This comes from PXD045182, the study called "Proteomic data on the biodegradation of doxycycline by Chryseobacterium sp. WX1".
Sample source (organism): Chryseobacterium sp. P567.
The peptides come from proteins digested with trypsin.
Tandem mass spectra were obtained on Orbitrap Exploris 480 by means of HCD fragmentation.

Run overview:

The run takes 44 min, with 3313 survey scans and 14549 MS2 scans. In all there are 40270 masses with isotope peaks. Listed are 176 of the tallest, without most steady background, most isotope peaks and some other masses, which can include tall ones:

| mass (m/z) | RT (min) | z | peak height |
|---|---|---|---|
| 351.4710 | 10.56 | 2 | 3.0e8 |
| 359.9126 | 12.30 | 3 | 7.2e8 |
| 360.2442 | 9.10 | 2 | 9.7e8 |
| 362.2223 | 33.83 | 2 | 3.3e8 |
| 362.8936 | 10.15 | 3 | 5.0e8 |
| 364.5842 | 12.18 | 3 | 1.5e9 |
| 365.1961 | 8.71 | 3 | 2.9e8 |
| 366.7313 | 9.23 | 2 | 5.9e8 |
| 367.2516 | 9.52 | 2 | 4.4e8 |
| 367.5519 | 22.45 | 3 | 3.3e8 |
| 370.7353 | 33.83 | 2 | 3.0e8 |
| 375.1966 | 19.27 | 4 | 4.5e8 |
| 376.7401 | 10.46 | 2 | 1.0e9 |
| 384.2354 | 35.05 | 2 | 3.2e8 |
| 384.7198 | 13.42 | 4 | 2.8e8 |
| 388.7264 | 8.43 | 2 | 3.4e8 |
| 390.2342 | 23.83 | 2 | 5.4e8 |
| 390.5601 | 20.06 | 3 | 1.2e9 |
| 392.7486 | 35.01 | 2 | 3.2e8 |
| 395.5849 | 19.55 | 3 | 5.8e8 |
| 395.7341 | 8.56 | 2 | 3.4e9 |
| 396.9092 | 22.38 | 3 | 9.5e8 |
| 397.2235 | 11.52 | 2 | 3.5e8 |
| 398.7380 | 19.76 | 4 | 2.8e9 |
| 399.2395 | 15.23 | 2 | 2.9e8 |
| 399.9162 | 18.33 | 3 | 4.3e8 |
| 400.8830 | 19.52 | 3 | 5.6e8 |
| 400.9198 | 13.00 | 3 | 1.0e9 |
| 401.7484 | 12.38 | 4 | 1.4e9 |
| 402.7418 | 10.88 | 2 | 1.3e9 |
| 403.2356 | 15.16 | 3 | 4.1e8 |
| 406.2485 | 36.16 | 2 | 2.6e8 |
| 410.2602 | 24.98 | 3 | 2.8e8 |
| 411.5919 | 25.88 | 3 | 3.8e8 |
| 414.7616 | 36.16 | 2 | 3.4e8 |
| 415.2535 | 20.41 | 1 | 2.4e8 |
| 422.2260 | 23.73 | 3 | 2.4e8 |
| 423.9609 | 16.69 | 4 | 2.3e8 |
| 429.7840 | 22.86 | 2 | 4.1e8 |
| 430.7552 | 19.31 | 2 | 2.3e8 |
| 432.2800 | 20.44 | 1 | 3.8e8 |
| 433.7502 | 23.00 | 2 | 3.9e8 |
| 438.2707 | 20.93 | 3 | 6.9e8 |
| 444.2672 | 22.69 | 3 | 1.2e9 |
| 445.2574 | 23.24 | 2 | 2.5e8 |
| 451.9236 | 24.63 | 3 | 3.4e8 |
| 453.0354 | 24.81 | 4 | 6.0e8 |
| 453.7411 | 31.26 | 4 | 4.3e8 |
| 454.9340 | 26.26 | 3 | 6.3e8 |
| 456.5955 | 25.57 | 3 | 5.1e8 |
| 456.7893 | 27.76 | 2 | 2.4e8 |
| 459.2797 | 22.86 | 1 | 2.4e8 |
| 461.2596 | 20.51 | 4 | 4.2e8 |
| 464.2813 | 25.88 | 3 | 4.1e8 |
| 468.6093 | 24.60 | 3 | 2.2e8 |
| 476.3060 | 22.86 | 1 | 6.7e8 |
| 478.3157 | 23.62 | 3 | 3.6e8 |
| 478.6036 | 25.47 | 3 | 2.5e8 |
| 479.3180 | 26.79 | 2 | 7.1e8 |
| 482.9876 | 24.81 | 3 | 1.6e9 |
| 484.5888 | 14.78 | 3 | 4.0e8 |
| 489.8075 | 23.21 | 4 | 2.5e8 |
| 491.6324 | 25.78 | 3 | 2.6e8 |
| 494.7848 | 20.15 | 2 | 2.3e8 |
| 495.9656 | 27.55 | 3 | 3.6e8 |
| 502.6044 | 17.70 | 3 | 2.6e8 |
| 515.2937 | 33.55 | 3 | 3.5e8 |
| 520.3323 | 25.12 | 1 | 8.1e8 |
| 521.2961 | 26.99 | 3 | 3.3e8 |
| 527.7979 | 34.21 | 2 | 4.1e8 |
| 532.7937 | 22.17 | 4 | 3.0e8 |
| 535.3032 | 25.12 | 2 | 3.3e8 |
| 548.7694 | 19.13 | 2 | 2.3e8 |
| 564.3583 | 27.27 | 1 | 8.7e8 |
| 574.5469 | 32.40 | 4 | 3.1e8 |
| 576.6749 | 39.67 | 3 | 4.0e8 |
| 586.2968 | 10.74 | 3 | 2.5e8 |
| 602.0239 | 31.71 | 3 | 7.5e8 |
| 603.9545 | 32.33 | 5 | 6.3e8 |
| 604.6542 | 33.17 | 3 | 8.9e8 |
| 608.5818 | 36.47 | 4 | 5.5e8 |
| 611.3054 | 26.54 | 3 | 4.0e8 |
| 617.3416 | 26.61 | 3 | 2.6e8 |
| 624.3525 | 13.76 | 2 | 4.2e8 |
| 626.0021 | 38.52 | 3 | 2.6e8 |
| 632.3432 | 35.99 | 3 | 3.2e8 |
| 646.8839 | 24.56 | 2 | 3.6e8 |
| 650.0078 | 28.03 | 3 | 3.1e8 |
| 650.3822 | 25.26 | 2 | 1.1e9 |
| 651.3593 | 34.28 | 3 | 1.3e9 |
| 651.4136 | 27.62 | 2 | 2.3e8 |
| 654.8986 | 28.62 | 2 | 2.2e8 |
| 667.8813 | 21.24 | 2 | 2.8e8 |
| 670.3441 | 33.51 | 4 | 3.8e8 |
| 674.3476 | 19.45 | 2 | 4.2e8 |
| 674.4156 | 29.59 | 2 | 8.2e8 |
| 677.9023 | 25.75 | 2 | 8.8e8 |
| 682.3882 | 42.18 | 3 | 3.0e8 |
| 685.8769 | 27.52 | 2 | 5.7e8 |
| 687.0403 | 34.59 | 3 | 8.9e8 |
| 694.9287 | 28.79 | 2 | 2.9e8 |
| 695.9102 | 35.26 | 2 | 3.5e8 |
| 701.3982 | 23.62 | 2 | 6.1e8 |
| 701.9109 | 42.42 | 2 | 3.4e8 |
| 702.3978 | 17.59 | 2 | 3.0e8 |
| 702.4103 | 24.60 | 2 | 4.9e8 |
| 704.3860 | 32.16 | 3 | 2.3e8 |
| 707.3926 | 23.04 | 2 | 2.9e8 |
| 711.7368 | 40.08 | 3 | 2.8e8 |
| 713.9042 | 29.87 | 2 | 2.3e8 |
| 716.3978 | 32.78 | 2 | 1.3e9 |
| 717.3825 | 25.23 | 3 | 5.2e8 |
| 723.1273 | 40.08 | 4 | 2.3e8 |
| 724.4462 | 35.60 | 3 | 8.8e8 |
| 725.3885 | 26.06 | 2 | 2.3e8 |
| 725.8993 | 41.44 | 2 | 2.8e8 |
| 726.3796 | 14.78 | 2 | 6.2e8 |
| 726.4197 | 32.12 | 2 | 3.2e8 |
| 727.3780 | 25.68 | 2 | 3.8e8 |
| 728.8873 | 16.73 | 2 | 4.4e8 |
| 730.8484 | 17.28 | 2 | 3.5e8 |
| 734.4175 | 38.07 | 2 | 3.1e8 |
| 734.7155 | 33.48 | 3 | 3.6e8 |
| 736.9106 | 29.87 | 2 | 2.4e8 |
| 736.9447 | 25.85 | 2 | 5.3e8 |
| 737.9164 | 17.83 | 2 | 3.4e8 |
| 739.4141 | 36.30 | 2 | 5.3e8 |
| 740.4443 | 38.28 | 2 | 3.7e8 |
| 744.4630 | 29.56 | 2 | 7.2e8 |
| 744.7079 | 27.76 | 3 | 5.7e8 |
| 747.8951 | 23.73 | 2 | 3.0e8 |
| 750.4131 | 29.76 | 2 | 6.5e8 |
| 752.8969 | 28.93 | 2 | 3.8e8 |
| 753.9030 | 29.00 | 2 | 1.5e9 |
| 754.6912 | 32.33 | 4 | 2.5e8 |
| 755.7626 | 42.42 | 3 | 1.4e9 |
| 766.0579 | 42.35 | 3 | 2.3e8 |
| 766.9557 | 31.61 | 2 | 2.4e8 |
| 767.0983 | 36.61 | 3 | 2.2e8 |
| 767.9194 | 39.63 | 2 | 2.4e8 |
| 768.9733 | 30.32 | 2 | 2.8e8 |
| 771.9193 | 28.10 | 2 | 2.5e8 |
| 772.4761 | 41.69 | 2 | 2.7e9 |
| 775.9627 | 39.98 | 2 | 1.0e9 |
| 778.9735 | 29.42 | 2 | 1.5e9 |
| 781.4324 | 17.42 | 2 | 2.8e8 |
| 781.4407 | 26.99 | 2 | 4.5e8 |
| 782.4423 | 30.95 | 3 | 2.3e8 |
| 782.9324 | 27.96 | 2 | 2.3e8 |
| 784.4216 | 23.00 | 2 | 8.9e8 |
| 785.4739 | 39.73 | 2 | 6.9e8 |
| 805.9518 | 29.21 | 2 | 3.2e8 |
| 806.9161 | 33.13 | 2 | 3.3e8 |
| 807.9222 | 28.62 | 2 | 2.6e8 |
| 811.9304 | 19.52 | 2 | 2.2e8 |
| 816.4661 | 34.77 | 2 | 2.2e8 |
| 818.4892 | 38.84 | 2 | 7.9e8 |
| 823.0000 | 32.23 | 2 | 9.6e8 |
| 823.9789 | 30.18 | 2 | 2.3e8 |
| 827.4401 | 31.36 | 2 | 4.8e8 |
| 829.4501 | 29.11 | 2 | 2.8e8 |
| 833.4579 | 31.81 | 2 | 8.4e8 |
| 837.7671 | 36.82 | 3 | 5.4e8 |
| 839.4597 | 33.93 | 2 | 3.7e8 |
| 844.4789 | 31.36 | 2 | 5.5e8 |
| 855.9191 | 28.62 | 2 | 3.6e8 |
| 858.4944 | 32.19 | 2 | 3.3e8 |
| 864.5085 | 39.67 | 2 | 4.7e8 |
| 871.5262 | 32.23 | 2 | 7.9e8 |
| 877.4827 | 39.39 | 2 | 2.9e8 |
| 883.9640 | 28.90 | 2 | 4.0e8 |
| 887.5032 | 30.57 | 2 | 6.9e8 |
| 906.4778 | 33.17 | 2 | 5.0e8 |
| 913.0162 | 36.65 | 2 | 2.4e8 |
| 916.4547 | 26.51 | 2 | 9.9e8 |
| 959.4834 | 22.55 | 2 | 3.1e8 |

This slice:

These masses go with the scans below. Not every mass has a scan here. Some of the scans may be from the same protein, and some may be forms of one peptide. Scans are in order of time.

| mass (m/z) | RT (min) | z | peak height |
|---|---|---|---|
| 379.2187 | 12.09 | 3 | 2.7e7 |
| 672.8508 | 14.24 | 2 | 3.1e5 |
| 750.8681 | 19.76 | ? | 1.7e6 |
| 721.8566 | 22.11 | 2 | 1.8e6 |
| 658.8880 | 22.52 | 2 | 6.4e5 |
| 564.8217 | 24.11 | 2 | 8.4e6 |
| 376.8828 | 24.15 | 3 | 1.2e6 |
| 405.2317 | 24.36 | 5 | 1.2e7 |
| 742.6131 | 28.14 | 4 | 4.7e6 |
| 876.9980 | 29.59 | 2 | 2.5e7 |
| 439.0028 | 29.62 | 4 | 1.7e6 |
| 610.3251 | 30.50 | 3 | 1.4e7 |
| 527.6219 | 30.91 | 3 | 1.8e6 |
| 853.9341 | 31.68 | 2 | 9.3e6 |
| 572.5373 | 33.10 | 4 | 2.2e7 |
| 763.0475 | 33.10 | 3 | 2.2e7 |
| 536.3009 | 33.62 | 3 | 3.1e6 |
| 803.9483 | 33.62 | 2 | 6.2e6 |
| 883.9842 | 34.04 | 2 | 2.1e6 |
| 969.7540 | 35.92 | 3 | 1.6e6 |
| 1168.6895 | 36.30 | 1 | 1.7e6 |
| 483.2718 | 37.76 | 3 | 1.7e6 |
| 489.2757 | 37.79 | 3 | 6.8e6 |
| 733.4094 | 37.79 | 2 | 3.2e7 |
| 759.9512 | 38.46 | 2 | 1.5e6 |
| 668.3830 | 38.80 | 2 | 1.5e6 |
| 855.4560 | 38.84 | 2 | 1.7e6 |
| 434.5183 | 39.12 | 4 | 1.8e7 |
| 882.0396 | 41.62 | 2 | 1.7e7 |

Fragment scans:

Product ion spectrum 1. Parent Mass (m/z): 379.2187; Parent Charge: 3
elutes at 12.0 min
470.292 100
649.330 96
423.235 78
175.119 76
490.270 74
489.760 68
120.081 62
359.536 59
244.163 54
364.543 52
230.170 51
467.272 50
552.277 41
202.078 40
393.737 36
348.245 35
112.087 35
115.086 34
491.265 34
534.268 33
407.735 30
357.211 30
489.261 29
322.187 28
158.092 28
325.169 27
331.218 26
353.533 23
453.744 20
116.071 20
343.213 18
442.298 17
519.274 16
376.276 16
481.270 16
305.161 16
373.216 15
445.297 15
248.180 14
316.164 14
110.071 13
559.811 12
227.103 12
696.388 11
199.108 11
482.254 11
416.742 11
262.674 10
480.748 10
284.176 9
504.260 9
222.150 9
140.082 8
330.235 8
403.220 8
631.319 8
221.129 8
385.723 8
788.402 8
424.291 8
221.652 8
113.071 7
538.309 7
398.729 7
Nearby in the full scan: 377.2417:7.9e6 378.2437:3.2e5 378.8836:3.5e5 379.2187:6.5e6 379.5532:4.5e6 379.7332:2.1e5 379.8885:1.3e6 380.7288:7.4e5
Likeliest peptide: (+229.16)-TRPETFR
Match confidence: 99%
From: RagB/SusD family nutrient uptake outer membrane protein (EU348_04205, A0A411DJG9, Chryseobacterium indologenes)
Marked peaks: Imm-R-NH3 112.087; Imm-F 120.081; y1-NH3 158.092; y1 175.119; int. PE-CO 199.108; int. PE 227.103; intact tag 230.170; b2^2+ 244.163; b3-NH3^2+ 284.176; y2-NH3 305.161; y5-H2O^2+ 316.164; y2 322.187; y5^2+ 325.169; b1 331.218; b4^2+ 357.211; p-H2O^3+ 373.216; b5-H2O^2+ 398.729; y6^2+ 403.220; b5^2+ 407.735; y3 423.235; b2-NH3 470.292; b6^2+ 481.270; y4-H2O 534.268; y4 552.277; y5-H2O 631.319; y5 649.330; b4-NH3 696.388; y6-NH3 788.402

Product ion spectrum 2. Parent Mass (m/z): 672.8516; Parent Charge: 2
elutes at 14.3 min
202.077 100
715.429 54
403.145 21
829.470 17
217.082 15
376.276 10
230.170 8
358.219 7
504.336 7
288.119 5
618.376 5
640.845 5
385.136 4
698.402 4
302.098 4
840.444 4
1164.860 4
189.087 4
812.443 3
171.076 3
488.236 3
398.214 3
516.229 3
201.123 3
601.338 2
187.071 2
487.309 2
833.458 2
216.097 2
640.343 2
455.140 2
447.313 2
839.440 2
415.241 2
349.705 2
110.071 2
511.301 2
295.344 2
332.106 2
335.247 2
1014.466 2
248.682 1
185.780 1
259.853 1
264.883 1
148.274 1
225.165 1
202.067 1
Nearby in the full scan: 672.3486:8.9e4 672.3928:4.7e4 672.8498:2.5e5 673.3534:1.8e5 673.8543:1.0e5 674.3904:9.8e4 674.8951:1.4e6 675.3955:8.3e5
Likeliest peptide: TDADINPNQK(+229.16)
Match confidence: 99%
From: Transcription antitermination protein NusB (EU348_01975, A0A411DHY2, Chryseobacterium indologenes)
Marked peaks: int. DA 187.071; a2 189.087; b2 217.082; intact tag 230.170; b3 288.119; int. DAD 302.098; y1 376.276; b4-H2O 385.136; b4 403.145; y5^2+ 415.241; y2-NH3 487.309; a5 488.236; y2 504.336; b5 516.229; y3 618.376; y4-NH3 698.402; y4 715.429; y5-NH3 812.443; y5 829.470

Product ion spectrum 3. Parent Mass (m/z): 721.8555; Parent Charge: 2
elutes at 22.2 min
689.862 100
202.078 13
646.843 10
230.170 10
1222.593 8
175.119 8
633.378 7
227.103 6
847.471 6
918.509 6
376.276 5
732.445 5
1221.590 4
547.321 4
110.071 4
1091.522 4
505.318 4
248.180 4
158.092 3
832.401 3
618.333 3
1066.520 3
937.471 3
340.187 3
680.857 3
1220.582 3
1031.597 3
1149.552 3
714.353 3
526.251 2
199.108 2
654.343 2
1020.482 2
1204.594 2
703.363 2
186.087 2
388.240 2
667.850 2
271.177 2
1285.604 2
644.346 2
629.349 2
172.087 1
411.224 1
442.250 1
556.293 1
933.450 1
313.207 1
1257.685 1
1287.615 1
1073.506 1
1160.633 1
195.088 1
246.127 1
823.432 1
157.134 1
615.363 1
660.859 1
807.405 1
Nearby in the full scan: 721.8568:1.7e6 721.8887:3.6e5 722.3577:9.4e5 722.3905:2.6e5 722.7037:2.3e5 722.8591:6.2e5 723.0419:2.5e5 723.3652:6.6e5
Likeliest peptide: (+229.16)-M(+15.99)ENFETSAIR
Match confidence: 70%
Not ruled out: something else [30%]
From: O-succinylhomoserine sulfhydrylase (metZ, A0AAD1DX08, Chryseobacterium indologenes), if the peptide is right
Marked peaks: y1-NH3 158.092; y1 175.119; intact tag 230.170; y2-NH3 271.177; b2-CH4SO 442.250; y5 547.321; b3-CH4SO 556.293; p-CH4SO^2+ 689.862; b4-CH4SO 703.363; y7 823.432; b5-CH4SO 832.401; b6-CH4SO 933.450; y8 937.471; b7-CH4SO 1020.482; y9 1066.520; b8-CH4SO 1091.522

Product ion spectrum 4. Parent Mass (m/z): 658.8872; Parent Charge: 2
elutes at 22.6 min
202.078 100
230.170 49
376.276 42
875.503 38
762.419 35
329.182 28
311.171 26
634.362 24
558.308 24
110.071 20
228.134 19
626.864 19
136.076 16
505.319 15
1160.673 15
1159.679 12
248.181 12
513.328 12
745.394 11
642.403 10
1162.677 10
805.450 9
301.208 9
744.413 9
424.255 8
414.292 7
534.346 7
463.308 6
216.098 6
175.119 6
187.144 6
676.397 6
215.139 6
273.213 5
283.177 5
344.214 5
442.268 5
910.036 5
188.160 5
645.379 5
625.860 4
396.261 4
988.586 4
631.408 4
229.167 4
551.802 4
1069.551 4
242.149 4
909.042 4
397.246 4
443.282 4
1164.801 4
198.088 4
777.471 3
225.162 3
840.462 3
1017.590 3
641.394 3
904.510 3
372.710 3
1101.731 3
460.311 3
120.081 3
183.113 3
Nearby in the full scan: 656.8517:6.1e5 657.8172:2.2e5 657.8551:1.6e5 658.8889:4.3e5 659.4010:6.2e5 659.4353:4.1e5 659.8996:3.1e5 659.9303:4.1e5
Likeliest peptide: INTIIQEEK(+229.16)
Match confidence: 99%
From: PorT family protein (EU348_13540, A0A411DPB4, Chryseobacterium indologenes)
Marked peaks: b2 228.134; intact tag 230.170; b3-H2O 311.171; b3 329.182; y4-H2O^2+ 372.710; y1 376.276; b4-H2O 424.255; b4 442.268; y2 505.319; y3 634.362; y4-H2O 744.413; y4-NH3 745.394; y4 762.419; y5 875.503; y6 988.586

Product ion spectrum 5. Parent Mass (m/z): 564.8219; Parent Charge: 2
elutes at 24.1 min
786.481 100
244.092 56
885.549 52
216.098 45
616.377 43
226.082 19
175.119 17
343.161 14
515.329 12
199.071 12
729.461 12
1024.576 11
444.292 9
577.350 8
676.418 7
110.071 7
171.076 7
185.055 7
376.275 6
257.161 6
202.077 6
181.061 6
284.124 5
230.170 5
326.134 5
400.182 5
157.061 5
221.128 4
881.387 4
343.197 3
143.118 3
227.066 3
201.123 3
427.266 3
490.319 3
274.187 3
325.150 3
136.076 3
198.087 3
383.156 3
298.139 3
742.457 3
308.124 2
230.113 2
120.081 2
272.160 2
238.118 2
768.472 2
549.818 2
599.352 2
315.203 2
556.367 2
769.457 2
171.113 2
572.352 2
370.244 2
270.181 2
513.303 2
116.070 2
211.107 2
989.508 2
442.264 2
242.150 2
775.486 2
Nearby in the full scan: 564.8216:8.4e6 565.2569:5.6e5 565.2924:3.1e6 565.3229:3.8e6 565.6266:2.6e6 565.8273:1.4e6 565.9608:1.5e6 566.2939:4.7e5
Likeliest peptide: NEVGITAGLVR
Match confidence: 99%
From: O-succinylhomoserine sulfhydrylase (metZ, A0AAD1DX08, Chryseobacterium indologenes)
Marked peaks: int. GI-CO 143.118; int. GI 171.113; y1 175.119; a2 216.098; b2-H2O 226.082; b2-NH3 227.066; int. TAG 230.113; int. AGL 242.150; b2 244.092; y2-NH3 257.161; int. VGI 270.181; int. GIT 272.160; y2 274.187; b3-H2O 325.150; b3-NH3 326.134; b3 343.161; int. GITA 343.197; y3-NH3 370.244; b4-NH3 383.156; b4 400.182; y4-NH3 427.266; y4 444.292; y5 515.329; y6-NH3 599.352; y6 616.377; y7 729.461; y8-H2O 768.472; y8-NH3 769.457; y8 786.481; y9 885.549

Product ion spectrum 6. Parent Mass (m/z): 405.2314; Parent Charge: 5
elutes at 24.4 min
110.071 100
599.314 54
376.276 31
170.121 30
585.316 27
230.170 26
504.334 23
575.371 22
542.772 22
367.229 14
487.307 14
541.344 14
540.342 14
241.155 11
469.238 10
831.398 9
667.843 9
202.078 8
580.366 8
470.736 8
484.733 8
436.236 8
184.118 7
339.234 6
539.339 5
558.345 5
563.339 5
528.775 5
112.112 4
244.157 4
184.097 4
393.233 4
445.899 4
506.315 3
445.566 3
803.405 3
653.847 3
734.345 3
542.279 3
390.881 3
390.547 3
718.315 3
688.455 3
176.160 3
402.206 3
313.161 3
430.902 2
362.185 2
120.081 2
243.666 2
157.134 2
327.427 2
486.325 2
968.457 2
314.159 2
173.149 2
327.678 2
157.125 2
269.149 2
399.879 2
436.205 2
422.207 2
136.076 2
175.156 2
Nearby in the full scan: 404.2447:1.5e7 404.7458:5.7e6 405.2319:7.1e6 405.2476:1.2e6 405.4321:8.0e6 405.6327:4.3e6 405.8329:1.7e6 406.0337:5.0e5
Likeliest peptide: (+229.16)-HPSDRDFLHIAQK(+229.16)
Match confidence: 95%
From: M1 family peptidase (EU348_18070, A0A411DRJ7, Chryseobacterium indologenes)
Marked peaks: Imm-H 110.071; Imm-F 120.081; b1^2+ 184.118; intact tag 230.170; y2-NH3^2+ 244.157; b6^3+ 313.161; a1 339.234; b7^3+ 362.185; b1 367.229; y1 376.276; b8^3+ 399.879; b9^3+ 445.566; b9^3+ 13C 445.899; b6^2+ 469.238; y2-H2O 486.325; y2-NH3 487.307; y2 504.334; b7^2+ 542.772; y3-NH3 558.345; y3 575.371; b8^2+ 599.314; b9^2+ 667.843; y4 688.455; int. PSDRDF 718.315

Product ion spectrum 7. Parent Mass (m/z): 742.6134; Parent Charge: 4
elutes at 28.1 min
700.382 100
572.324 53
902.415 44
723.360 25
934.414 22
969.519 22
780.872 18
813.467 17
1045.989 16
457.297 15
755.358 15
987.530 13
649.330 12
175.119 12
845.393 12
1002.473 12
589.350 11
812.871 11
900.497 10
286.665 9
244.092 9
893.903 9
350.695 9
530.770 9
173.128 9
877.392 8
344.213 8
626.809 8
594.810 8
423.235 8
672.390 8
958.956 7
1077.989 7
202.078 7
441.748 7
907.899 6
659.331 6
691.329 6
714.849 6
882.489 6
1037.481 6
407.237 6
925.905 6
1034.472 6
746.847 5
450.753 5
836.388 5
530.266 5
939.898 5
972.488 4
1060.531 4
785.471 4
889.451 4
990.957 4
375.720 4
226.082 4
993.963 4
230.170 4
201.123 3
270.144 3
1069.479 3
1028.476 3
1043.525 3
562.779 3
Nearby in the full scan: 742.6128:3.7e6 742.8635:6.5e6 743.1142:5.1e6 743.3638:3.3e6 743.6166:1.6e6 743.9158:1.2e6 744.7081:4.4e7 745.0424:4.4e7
Compared with scan 1, the neutral mass is about 1831.79 Da heavier. Shared peaks include that scan's y1, y3 and y5.
Likeliest peptide: (+229.16)-NLDQISSINEDQEQAM(+15.99)TRPETFR
Match confidence: 99%
From: RagB/SusD family nutrient uptake outer membrane protein (EU348_04205, A0A411DJG9, Chryseobacterium indologenes)
Marked peaks: int. IS-CO 173.128; y1 175.119; int. IS 201.123; intact tag 230.170; int. DQ 244.092; b1 344.213; y3 423.235; b2 457.297; y9^2+ 562.779; b3 572.324; y10-CH4SO^2+ 594.810; y10^2+ 626.809; y5 649.330; y11-CH4SO^2+ 659.331; a4 672.390; y11^2+ 691.329; b4 700.382; y12-CH4SO^2+ 723.360; y12-NH3^2+ 746.847; y12^2+ 755.358; y13-CH4SO^2+ 780.872; a5 785.471; y13^2+ 812.871; b5 813.467; y14-CH4SO^2+ 845.393; y14^2+ 877.392; b6-H2O 882.489; y7-NH3 889.451; b6 900.497; y15-CH4SO^2+ 902.415; y15-NH3^2+ 925.905; y15^2+ 934.414; y16-CH4SO^2+ 958.956; b7-H2O 969.519; b7 987.530; y16^2+ 990.957; y17-CH4SO^2+ 1002.473; y17^2+ 1034.472; y18-CH4SO^2+ 1045.989; y18-NH3^2+ 1069.479; y18^2+ 1077.989

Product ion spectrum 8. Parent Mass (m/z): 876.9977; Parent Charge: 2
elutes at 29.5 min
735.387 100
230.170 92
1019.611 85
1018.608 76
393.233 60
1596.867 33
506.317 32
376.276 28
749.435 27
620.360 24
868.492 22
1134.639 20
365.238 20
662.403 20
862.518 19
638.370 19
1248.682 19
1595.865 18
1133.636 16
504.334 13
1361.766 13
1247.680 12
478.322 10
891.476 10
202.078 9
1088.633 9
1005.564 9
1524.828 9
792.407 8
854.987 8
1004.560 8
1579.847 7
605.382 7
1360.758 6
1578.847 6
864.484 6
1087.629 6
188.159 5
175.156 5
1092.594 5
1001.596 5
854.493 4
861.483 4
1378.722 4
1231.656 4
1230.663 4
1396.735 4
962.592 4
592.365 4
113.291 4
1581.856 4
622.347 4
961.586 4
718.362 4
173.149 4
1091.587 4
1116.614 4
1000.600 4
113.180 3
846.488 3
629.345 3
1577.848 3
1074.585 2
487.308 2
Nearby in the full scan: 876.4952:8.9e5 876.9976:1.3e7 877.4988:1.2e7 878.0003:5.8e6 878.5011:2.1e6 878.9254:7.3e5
Likeliest peptide: (+229.16)-YINN(+0.98)GVLSGTQK(+229.16)
Match confidence: 99%
From: RagB/SusD family nutrient uptake outer membrane protein (EU348_04205, A0A411DJG9, Chryseobacterium indologenes)
Marked peaks: intact tag 230.170; a1 365.238; y1 376.276; b1 393.233; a2 478.322; y2-NH3 487.308; y2 504.334; b2 506.317; a3 592.365; y3 605.382; b3 620.360; y4 662.403; b4-NH3 718.362; b4 735.387; y5 749.435; b5 792.407; y6 862.518; p-NH3^2+ 868.492; b6 891.476; y7 961.586; y7 13C 962.592; y8-H2O 1000.600; b7 1004.560; b7 13C 1005.564; y8 1018.608; y8 13C 1019.611; b8 1091.587; b8 13C 1092.594; y9-NH3 1116.614; y9 1133.636; y9 13C 1134.639; y10-NH3 1230.663; b10-H2O 1231.656; y10 1247.680; y10 13C 1248.682; y11 1360.758

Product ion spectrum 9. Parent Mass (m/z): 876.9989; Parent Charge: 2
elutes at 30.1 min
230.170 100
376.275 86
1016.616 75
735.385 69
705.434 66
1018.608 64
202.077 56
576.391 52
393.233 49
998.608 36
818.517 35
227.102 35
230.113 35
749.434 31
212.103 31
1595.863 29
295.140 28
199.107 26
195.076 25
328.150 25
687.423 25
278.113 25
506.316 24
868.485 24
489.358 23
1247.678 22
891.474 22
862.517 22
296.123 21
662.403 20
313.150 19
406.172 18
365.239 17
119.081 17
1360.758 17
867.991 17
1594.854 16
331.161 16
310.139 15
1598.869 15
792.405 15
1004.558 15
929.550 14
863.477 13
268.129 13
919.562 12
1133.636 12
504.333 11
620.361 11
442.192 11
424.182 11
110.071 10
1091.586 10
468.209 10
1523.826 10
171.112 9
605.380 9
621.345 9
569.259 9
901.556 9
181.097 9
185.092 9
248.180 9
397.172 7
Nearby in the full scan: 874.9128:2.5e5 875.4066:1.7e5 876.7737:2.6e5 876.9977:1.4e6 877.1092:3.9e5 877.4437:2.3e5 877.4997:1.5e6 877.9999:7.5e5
The same precursor as scan 8. The peaks in common include scan 8's y3, y4, y5, y6, y8, y9, y10 and y11.
Likeliest peptide: (+229.16)-YINN(+0.98)GVLSGTQK(+229.16)
Match confidence: 99%
From: RagB/SusD family nutrient uptake outer membrane protein (EU348_04205, A0A411DJG9, Chryseobacterium indologenes)
Marked peaks: intact tag 230.170; a1 365.239; y1 376.275; b1 393.233; y2 504.333; b2 506.316; y3 605.380; b3 620.361; y4 662.403; b4 735.385; y5 749.434; b5 792.405; y6 862.517; a6 863.477; p-H2O^2+ 867.991; p-NH3^2+ 868.485; b6 891.474; b7 1004.558; y8 1018.608; b8 1091.586; y9 1133.636; y10 1247.678; y11 1360.758

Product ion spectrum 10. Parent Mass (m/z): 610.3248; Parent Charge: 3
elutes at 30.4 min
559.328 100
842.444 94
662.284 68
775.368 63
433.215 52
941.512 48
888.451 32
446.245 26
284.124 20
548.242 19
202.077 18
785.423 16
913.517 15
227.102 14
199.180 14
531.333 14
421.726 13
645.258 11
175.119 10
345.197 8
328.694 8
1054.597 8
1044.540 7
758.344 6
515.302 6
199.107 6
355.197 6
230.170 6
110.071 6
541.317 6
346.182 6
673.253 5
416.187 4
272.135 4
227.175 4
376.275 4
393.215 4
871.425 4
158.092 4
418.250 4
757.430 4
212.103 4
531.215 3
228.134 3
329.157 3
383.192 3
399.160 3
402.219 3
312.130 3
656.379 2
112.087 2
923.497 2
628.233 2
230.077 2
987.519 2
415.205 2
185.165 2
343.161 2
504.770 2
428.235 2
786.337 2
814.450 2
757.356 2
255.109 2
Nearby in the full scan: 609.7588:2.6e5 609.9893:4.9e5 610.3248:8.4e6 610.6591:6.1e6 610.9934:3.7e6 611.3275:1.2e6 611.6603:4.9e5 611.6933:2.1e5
Likeliest peptide: (+229.16)-DTLPEGVIINDSGNR
Match confidence: 99%
From: Prolyl-tRNA synthetase (EU348_08325, A0A411DLE5, Chryseobacterium indologenes)
Marked peaks: Imm-R-NH3 112.087; y1-NH3 158.092; y1 175.119; int. PE-CO 199.107; int. II-CO 199.180; int. PE 227.102; int. II 227.175; int. IN 228.134; int. ND 230.077; intact tag 230.170; y2-NH3 272.135; int. PEG 284.124; y3-NH3 329.157; int. IND 343.161; b1 345.197; y3 346.182; int. PEGV 383.192; y4-H2O 415.205; y4-NH3 416.187; a2 418.250; b2-H2O 428.235; y4 433.215; b2 446.245; y5-NH3 531.215; a3 531.333; b3-H2O 541.317; y5 548.242; b3 559.328; y6-NH3 645.258; b4 656.379; y6 662.284; y7-H2O 757.356; a5 757.430; y7-NH3 758.344; y7 775.368; b5 785.423; a6 814.450; b6 842.444; y8-NH3 871.425; y8 888.451; a7 913.517; b7-H2O 923.497; b7 941.512; y9 987.519; y10 1044.540; b8 1054.597

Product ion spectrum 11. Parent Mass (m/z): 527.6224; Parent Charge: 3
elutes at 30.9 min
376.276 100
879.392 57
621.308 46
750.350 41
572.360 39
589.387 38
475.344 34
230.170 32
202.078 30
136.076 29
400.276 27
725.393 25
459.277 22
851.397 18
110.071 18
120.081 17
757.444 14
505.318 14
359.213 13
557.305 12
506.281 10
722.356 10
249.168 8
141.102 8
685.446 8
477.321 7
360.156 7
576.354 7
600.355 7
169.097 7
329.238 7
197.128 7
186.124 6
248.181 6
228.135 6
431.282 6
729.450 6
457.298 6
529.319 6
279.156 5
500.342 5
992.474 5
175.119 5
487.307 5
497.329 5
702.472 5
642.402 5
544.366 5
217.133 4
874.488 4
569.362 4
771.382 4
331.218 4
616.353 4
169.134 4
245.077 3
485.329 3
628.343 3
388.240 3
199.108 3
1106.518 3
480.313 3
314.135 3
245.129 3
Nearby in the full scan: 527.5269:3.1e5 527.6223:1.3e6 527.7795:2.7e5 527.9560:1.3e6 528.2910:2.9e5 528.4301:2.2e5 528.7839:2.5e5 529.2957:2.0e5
Likeliest peptide: (+229.16)-EFDEELNVK(+229.16)
Match confidence: 99%
From: NUDIX hydrolase (EG352_01545, A0AAD0YT32, Chryseobacterium indologenes)
Marked peaks: Imm-F 120.081; int. LN 228.135; intact tag 230.170; int. DE 245.077; a1 331.218; b1 359.213; y1 376.276; y2 475.344; b2 506.281; y3-NH3 572.360; y3 589.387; b3 621.308; y4-NH3 685.446; y4 702.472; a4 722.356; b4 750.350; a5 851.397; b5 879.392; b6 992.474; b7 1106.518

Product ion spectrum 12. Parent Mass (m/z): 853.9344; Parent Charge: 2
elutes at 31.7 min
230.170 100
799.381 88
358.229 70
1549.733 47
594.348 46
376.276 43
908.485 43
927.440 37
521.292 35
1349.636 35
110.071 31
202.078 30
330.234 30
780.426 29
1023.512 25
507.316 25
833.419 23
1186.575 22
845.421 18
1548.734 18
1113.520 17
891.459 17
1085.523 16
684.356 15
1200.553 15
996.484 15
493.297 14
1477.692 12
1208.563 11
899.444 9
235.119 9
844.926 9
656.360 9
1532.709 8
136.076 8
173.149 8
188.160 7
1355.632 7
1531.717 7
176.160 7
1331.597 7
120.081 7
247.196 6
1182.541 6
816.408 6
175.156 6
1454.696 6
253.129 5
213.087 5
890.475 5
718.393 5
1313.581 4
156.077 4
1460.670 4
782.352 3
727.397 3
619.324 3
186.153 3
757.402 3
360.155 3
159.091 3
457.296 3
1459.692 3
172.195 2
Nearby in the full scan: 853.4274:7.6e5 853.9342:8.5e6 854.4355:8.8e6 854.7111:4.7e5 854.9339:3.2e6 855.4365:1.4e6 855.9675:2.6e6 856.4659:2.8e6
Likeliest peptide: (+229.16)-QYYDQWSMK(+229.16)
Match confidence: 99%
From: M1 family peptidase (EU348_18070, A0A411DRJ7, Chryseobacterium indologenes)
Marked peaks: Imm-Y 136.076; Imm-W 159.091; intact tag 230.170; a1 330.234; b1 358.229; y1 376.276; a2 493.297; y2 507.316; b2 521.292; y3 594.348; a3 656.360; b3 684.356; y4 780.426; b4-NH3 782.352; b4 799.381; p-H2O^2+ 844.926; p-NH3^2+ 845.421; y5-H2O 890.475; y5-NH3 891.459; a5 899.444; y5 908.485; b5 927.440; y6 1023.512; a6 1085.523; b6 1113.520; b7-H2O 1182.541; y7 1186.575; b7 1200.553; b8-H2O 1313.581; b8 1331.597; y8 1349.636

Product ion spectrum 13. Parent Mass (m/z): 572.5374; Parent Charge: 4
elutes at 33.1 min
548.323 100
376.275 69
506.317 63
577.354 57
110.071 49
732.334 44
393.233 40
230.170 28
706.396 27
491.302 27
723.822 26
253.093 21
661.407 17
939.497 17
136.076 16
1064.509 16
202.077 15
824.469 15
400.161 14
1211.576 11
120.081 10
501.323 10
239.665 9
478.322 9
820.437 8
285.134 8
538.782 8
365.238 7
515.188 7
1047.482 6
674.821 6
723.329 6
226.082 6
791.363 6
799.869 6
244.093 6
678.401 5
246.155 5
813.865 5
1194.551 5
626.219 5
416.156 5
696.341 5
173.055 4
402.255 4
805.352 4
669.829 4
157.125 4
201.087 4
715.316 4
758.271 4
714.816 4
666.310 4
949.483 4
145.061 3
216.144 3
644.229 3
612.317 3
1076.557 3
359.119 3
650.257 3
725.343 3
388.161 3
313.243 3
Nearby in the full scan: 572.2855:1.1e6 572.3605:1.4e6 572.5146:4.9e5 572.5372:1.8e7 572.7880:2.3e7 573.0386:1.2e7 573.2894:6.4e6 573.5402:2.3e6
Likeliest peptide: (+229.16)-YIAENEDFHDYLGDK(+229.16)
Match confidence: 99%
From: Transcription antitermination protein NusB (EU348_01975, A0A411DHY2, Chryseobacterium indologenes)
Marked peaks: Imm-H 110.071; Imm-F 120.081; Imm-Y 136.076; int. GD-CO 145.061; int. GD 173.055; int. AE 201.087; int. EN-H2O 226.082; intact tag 230.170; int. EN 244.093; y2^2+ 246.155; int. HD 253.093; int. FH 285.134; int. NED 359.119; a1 365.238; y1 376.275; b1 393.233; int. DFH 400.161; int. HDY 416.156; a2 478.322; y2 491.302; b2 506.317; int. DFHD 515.188; y7^2+ 538.782; y3 548.323; b3 577.354; y8^2+ 612.317; y4 661.407; b9-NH3^2+ 666.310; y9^2+ 669.829; b9^2+ 674.821; a4 678.401; b4 706.396; b10-H2O^2+ 723.329; b10-NH3^2+ 723.822; y10-H2O^2+ 725.343; b10^2+ 732.334; b11-NH3^2+ 805.352; b11^2+ 813.865; b5 820.437; y5 824.469; y6 939.497; b6 949.483; b7-NH3 1047.482; b7 1064.509; y7 1076.557; b8-NH3 1194.551; b8 1211.576

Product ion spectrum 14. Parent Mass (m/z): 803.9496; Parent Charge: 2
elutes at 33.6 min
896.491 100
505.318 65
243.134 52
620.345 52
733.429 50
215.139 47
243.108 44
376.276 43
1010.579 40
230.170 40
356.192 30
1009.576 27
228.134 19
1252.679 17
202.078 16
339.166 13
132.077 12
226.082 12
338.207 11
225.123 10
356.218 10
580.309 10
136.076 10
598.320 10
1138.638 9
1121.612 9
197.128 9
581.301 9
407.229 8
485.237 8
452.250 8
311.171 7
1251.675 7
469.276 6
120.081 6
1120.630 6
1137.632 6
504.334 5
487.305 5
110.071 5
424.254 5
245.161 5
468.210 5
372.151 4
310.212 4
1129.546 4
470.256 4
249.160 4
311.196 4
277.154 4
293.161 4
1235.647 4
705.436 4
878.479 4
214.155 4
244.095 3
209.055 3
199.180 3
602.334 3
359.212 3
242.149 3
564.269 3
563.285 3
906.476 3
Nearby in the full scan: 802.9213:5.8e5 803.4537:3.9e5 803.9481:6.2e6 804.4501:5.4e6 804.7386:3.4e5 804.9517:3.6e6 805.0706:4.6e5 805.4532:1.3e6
Likeliest peptide: ELINQIYLDEK(+229.16)
Match confidence: 99%
From: MoxR family ATPase (EG352_09265, A0A1Z3W3W2, Chryseobacterium indologenes)
Marked peaks: Imm-Y 136.076; int. QI-CO 214.155; a2 215.139; b2-H2O 225.123; int. IN 228.134; intact tag 230.170; int. QI 242.149; int. NQ 243.108; b2 243.134; int. IY-CO 249.160; int. IY 277.154; b3-H2O 338.207; int. INQ 356.192; b3 356.218; y1 376.276; b4-H2O 452.250; int. LINQ 469.276; b4 470.256; y2-H2O 487.305; y2 505.318; b5-H2O 580.309; b5 598.320; y3-H2O 602.334; y3 620.345; y4 733.429; y5-H2O 878.479; y5 896.491; y6 1009.576; y7 1137.632; y8 1251.675

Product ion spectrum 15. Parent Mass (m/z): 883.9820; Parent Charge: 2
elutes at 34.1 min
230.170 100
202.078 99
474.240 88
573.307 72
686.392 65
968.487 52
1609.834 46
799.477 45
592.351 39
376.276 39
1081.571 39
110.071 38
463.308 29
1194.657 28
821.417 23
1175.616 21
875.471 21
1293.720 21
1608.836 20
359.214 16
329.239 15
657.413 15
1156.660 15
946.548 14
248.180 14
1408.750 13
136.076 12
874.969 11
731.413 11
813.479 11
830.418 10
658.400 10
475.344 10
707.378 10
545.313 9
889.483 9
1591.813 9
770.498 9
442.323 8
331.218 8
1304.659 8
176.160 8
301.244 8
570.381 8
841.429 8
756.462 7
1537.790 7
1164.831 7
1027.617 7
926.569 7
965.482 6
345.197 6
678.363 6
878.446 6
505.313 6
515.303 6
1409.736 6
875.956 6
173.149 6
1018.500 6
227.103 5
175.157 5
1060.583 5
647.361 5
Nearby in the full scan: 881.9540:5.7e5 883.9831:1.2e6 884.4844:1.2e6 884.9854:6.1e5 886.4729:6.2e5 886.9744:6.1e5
Likeliest peptide: (+229.16)-EDVIIFNDESK(+229.16)
Match confidence: 99%
From: LURP-one-related family protein (CRDW_35630, A0A1N7QPM2, Chryseobacterium gambrini)
Marked peaks: intact tag 230.170; a1 331.218; b1 359.214; y1 376.276; y2 463.308; b2 474.240; a3 545.313; b3 573.307; y3 592.351; y9^2+ 647.361; a4 658.400; b4 686.392; y4 707.378; b5 799.477; y5 821.417; p-H2O^2+ 874.969; p-NH3^2+ 875.471; b6 946.548; y6 968.487; b7 1060.583; y7 1081.571; b8 1175.616; y8 1194.657; y9 1293.720; b9 1304.659; y10 1408.750

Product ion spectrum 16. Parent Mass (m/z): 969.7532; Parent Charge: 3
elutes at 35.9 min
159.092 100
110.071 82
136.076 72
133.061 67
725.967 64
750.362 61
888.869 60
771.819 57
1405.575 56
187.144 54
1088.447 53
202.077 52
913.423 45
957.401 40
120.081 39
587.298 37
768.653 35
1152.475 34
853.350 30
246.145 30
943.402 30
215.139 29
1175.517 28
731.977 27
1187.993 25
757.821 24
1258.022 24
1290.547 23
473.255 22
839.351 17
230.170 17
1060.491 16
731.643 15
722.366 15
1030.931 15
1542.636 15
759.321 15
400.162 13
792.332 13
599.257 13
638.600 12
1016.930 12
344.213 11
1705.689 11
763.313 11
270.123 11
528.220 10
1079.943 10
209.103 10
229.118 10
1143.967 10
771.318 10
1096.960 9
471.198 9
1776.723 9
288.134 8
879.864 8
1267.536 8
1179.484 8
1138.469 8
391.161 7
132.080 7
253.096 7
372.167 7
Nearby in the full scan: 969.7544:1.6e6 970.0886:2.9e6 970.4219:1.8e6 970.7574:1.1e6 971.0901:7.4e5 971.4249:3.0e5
Likeliest peptide: (+229.16)-NENYYFDDDHYAHFDQAWTLN
Match confidence: 99%
From: LPS-assembly protein LptD (EU348_12510, A0A411DNL7, Chryseobacterium indologenes)
Marked peaks: Imm-H 110.071; Imm-F 120.081; y1 133.061; Imm-Y 136.076; Imm-W 159.092; int. TL-CO 187.144; int. AH 209.103; int. TL 215.139; y2-NH3 229.118; intact tag 230.170; y2 246.145; int. WT-H2O 270.123; int. WT 288.134; b1 344.213; int. HYA 372.167; int. FDQ 391.161; int. HFD 400.162; int. AHFD 471.198; b2 473.255; int. HFDQ 528.220; b3 587.298; a4 722.366; b4 750.362; b10-NH3^2+ 763.313; b10^2+ 771.819; b11^2+ 853.350; b12-H2O^2+ 879.864; b12^2+ 888.869; b5 913.423; b13^2+ 957.401; b14^2+ 1030.931; b6 1060.491; b15^2+ 1088.447; b16-NH3^2+ 1143.967; b16^2+ 1152.475; b7 1175.517; b17-NH3^2+ 1179.484; b17^2+ 1187.993; b8 1290.547; b9 1405.575; b10 1542.636; b11 1705.689; b12 1776.723

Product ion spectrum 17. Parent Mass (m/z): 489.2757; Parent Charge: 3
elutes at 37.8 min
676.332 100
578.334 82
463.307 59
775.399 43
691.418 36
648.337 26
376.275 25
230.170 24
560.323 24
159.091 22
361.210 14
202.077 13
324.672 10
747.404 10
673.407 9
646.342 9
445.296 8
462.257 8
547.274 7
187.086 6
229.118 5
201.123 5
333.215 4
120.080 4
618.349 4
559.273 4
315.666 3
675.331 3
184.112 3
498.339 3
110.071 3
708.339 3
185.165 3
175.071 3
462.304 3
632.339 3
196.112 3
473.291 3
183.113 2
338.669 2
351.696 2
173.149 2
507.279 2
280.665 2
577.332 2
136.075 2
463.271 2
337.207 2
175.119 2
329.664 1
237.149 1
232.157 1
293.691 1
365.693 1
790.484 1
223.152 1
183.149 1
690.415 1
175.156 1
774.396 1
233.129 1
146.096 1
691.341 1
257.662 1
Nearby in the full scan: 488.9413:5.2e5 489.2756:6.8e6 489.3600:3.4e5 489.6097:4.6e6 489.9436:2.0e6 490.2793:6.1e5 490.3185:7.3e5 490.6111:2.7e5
Likeliest peptide: (+229.16)-MEWVLDSK(+229.16)
Match confidence: 99%
From: a variant or close relative of S9 family peptidase (EU348_07810, A0A411DLB3, Chryseobacterium indologenes)
Marked peaks: Imm-W 159.091; int. LD-CO 201.123; y2-H2O^2+ 223.152; int. LD 229.118; intact tag 230.170; y2^2+ 232.157; y3-H2O^2+ 280.665; a1 333.215; y4-H2O^2+ 337.207; b1 361.210; y1 376.275; y2-H2O 445.296; a2 462.257; y2 463.307; y3-H2O 560.323; y3 578.334; a3 648.337; y4-H2O 673.407; b3 676.332; y4 691.418; a4 747.404; b4 775.399; y5 790.484

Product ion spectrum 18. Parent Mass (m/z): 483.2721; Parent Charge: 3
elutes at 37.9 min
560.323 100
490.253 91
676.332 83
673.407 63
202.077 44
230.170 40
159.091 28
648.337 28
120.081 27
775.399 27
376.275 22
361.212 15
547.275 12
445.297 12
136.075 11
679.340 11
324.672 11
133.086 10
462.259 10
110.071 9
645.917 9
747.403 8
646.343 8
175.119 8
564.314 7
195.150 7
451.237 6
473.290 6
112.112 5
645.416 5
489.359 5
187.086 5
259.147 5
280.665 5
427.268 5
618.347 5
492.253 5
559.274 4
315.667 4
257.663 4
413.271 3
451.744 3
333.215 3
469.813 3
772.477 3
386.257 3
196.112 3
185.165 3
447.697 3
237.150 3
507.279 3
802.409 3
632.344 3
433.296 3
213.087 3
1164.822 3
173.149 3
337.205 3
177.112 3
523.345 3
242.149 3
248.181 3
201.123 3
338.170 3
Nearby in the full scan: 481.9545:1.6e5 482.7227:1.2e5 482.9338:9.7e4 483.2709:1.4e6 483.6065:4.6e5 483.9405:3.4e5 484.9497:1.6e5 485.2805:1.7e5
Compared with scan 17, this peptide measures about 18.01 Da lighter. Recurring here: that scan's b1, b3, b4 and y1. Shifted by that mass: that scan's y2 to 445.297, y3 to 560.323, y4 to 673.407, y5 to 772.477.
Likeliest peptide: (+229.16)-MEWVLDS(-18.01)K(+229.16)
Match confidence: 70%
Not ruled out: (+229.16)-MEWVLD(-18.01)SK(+229.16) [15%]
Positional isomers that this scan does not fully resolve.
From: a variant or close relative of S9 family peptidase (EU348_07810, A0A411DLB3, Chryseobacterium indologenes)
Marked peaks, assuming the first: Imm-W 159.091; intact tag 230.170; y3^2+ 280.665; a1 333.215; y4^2+ 337.205; b1 361.212; y1 376.275; y2 445.297; a2 462.259; b2 490.253; y3 560.323; a3 648.337; y4 673.407; b3 676.332; a4 747.403; y5 772.477; b4 775.399

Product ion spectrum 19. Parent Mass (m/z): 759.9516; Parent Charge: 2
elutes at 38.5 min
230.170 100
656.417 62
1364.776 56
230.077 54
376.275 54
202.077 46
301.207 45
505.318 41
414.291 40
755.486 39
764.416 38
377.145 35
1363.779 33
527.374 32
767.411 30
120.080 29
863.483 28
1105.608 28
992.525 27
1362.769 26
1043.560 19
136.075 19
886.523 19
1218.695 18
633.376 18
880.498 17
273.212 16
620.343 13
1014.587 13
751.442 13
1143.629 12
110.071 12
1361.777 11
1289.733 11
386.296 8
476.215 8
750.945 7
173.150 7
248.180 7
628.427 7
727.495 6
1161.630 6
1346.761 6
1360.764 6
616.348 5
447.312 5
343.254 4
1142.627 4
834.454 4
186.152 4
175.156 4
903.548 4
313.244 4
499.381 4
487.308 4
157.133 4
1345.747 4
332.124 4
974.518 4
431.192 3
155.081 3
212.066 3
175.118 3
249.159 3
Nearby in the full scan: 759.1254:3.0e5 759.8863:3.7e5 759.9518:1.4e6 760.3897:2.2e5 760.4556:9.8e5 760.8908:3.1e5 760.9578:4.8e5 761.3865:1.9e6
Likeliest peptide: (+229.16)-ALLEVMQEK(+229.16)
Match confidence: 99%
From: MoxR family ATPase (EG352_09265, A0A1Z3W3W2, Chryseobacterium indologenes)
Marked peaks: intact tag 230.170; a1 273.212; b1 301.207; y1 376.275; a2 386.296; b2 414.291; y2-H2O 487.308; a3 499.381; y2 505.318; b3 527.374; y3-NH3 616.348; a4 628.427; y3 633.376; b4 656.417; a5 727.495; p-H2O^2+ 750.945; p-NH3^2+ 751.442; b5 755.486; y4 764.416; y5 863.483; b6 886.523; y6-H2O 974.518; y6 992.525; b7 1014.587; y7 1105.608; b8 1143.629; y8 1218.695

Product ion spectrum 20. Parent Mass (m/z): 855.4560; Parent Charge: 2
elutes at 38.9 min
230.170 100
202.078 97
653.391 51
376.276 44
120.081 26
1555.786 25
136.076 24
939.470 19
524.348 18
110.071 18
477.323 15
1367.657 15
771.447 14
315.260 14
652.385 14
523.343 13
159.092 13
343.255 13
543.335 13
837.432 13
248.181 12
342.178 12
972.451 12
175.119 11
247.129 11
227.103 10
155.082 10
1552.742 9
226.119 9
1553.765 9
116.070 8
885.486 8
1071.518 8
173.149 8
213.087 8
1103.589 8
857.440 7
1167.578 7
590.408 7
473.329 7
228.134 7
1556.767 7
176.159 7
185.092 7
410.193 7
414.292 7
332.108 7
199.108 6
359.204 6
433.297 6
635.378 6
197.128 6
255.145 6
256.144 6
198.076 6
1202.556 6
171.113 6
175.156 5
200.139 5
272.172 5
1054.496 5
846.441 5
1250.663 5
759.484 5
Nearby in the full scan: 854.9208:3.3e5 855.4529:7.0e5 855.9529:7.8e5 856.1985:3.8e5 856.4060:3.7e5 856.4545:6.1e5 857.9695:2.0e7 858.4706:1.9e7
Likeliest peptide: (+229.16)-IAELDNFAFTPSR
Match confidence: 98%
From: Transcription antitermination protein NusB (EU348_01975, A0A411DHY2, Chryseobacterium indologenes)
Marked peaks: Imm-F 120.081; y1 175.119; intact tag 230.170; a1 315.260; y3-NH3 342.178; b1 343.255; y3 359.204; b2 414.292; b3 543.335; b5 771.447; b6 885.486; y8 939.470; y9 1054.496; b8 1103.589; y10 1167.578; b9 1250.663; y12 1367.657

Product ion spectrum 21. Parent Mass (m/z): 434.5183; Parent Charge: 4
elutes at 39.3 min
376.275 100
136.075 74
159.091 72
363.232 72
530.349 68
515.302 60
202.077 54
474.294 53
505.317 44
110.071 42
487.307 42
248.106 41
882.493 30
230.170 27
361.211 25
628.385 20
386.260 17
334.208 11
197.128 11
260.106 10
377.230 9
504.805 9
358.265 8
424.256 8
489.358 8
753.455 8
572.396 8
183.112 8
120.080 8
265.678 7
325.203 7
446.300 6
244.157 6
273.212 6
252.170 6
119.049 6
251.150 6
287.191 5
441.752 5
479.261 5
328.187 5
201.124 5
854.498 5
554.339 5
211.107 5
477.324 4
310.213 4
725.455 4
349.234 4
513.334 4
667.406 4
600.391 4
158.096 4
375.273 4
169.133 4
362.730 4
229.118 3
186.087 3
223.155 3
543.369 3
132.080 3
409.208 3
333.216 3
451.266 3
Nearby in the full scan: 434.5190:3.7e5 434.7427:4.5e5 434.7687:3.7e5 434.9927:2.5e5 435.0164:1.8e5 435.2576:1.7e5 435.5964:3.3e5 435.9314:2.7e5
Likeliest peptide: (+229.16)-GVEIVDLLHPGK(+229.16)
Match confidence: 95%
From: S9 family peptidase (EU348_07810, A0A411DLB3, Chryseobacterium indologenes)
Marked peaks: Imm-H 110.071; intact tag 230.170; y3^2+ 265.678; b1 287.191; int. IVD 328.187; y4^2+ 334.208; a2 358.265; y1 376.275; b2 386.260; int. DLLH 479.261; a3 487.307; y7^2+ 504.805; b3 515.302; y3 530.349; y8^2+ 554.339; a4 600.391; b4 628.385; y4 667.406

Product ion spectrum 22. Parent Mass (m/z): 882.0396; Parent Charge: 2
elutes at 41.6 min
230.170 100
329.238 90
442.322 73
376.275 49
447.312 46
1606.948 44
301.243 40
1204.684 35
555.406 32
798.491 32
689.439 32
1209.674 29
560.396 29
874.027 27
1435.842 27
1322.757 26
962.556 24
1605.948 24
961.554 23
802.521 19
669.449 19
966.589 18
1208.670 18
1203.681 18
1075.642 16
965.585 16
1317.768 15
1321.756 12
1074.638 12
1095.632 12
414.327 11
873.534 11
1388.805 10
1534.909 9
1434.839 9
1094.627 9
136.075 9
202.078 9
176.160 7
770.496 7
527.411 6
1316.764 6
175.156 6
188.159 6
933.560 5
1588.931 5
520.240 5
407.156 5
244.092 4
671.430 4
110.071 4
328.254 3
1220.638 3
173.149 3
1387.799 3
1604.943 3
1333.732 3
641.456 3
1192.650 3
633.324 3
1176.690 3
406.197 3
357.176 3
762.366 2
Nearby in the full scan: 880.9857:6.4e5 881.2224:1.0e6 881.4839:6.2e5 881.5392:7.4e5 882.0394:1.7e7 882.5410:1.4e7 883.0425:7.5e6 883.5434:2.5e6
Likeliest peptide: (+229.16)-VIINEYIEIAK(+229.16)
Match confidence: 99%
From: Transcription antitermination protein NusB (EU348_01975, A0A411DHY2, Chryseobacterium indologenes)
Marked peaks: Imm-Y 136.075; intact tag 230.170; int. NE 244.092; a1 301.243; b1 329.238; int. INE 357.176; y1 376.275; int. EYI 406.197; int. NEY 407.156; a2 414.327; b2 442.322; y2 447.312; int. INEY 520.240; a3 527.411; b3 555.406; y3 560.396; a4 641.456; b4 669.449; y4-H2O 671.430; y4 689.439; a5 770.496; b5 798.491; y5 802.521; p-NH3^2+ 873.534; a6 933.560; b6 961.554; b6 13C 962.556; y6 965.585; y6 13C 966.589; b7 1074.638; y7 1094.627; y7 13C 1095.632; b8 1203.681; y8 1208.670; b9 1316.764; y9 1321.756; b10 1387.799; y10 1434.839

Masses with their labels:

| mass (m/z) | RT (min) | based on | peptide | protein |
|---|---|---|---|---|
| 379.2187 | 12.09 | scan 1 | (+229.16)-TRPETFR | RagB/SusD family nutrient uptake outer membrane protein (A0A411DJG9) |
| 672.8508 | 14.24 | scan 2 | TDADINPNQK(+229.16) | Transcription antitermination protein NusB (A0A411DHY2) |
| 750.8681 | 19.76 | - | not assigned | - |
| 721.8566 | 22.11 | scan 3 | (+229.16)-M(+15.99)ENFETSAIR (uncertain) | metZ, if the peptide is right |
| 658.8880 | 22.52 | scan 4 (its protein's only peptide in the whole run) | INTIIQEEK(+229.16) | PorT family protein (A0A411DPB4) (rests on one peptide) |
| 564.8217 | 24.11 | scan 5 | NEVGITAGLVR | metZ |
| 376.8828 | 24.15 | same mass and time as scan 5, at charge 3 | NEVGITAGLVR | metZ |
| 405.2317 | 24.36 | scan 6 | (+229.16)-HPSDRDFLHIAQK(+229.16) | M1 family peptidase (A0A411DRJ7) |
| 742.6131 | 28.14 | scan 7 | (+229.16)-NLDQISSINEDQEQAM(+15.99)TRPETFR | RagB/SusD family nutrient uptake outer membrane protein (A0A411DJG9) |
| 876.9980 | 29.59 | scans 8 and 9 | (+229.16)-YINN(+0.98)GVLSGTQK(+229.16) | RagB/SusD family nutrient uptake outer membrane protein (A0A411DJG9) |
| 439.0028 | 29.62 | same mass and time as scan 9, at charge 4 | (+229.16)-YINN(+0.98)GVLSGTQK(+229.16) | RagB/SusD family nutrient uptake outer membrane protein (A0A411DJG9) |
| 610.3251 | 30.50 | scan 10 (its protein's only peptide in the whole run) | (+229.16)-DTLPEGVIINDSGNR | Prolyl-tRNA synthetase (A0A411DLE5) (rests on one peptide) |
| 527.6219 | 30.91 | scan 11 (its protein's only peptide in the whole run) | (+229.16)-EFDEELNVK(+229.16) | NUDIX hydrolase (A0AAD0YT32) (rests on one peptide) |
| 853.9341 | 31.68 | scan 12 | (+229.16)-QYYDQWSMK(+229.16) | M1 family peptidase (A0A411DRJ7) |
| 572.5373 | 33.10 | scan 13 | (+229.16)-YIAENEDFHDYLGDK(+229.16) | Transcription antitermination protein NusB (A0A411DHY2) |
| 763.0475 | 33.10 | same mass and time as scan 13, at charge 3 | (+229.16)-YIAENEDFHDYLGDK(+229.16) | Transcription antitermination protein NusB (A0A411DHY2) |
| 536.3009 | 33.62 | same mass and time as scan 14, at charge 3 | ELINQIYLDEK(+229.16) | MoxR family ATPase (A0A1Z3W3W2) |
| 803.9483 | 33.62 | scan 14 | ELINQIYLDEK(+229.16) | MoxR family ATPase (A0A1Z3W3W2) |
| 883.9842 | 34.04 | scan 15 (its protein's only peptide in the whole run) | (+229.16)-EDVIIFNDESK(+229.16) | LURP-one-related family protein (A0A1N7QPM2) (rests on one peptide) |
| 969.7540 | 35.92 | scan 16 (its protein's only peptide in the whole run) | (+229.16)-NENYYFDDDHYAHFDQAWTLN | LPS-assembly protein LptD (A0A411DNL7) (rests on one peptide) |
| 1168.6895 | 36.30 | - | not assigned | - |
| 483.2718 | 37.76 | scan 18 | (+229.16)-MEWVLDS(-18.01)K(+229.16) (site uncertain) | a variant or close relative of S9 family peptidase (A0A411DLB3) |
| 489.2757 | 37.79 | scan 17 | (+229.16)-MEWVLDSK(+229.16) | a variant or close relative of S9 family peptidase (A0A411DLB3) |
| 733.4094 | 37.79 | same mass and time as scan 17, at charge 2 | (+229.16)-MEWVLDSK(+229.16) | a variant or close relative of S9 family peptidase (A0A411DLB3) |
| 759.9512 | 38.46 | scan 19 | (+229.16)-ALLEVMQEK(+229.16) | MoxR family ATPase (A0A1Z3W3W2) |
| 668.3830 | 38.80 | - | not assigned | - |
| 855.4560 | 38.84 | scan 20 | (+229.16)-IAELDNFAFTPSR | Transcription antitermination protein NusB (A0A411DHY2) |
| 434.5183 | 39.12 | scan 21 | (+229.16)-GVEIVDLLHPGK(+229.16) | S9 family peptidase (A0A411DLB3) |
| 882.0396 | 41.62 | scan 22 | (+229.16)-VIINEYIEIAK(+229.16) | Transcription antitermination protein NusB (A0A411DHY2) |

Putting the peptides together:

- Scans 1, 7, 8 and 9: 3 peptides of RagB/SusD family nutrient uptake outer membrane protein (EU348_04205, A0A411DJG9, Chryseobacterium indologenes). These scans cover residues 25-47 and 126-137 of its 486 residues.
- Scans 2, 13, 20 and 22: 4 peptides of Transcription antitermination protein NusB (EU348_01975, A0A411DHY2, Chryseobacterium indologenes). These scans cover residues 71-80, 153-167 and 253-276 of its 301 residues.
- Scans 6 and 12: 2 peptides of M1 family peptidase (EU348_18070, A0A411DRJ7, Chryseobacterium indologenes). These scans cover residues 462-483 of its 612 residues.
- Scans 14 and 19: 2 peptides of MoxR family ATPase (EG352_09265, A0A1Z3W3W2, Chryseobacterium indologenes). These scans cover residues 134-142 and 225-235 of its 334 residues.
- Scans 17, 18 and 21: 2 peptides of S9 family peptidase (EU348_07810, A0A411DLB3, Chryseobacterium indologenes) or of its close relatives.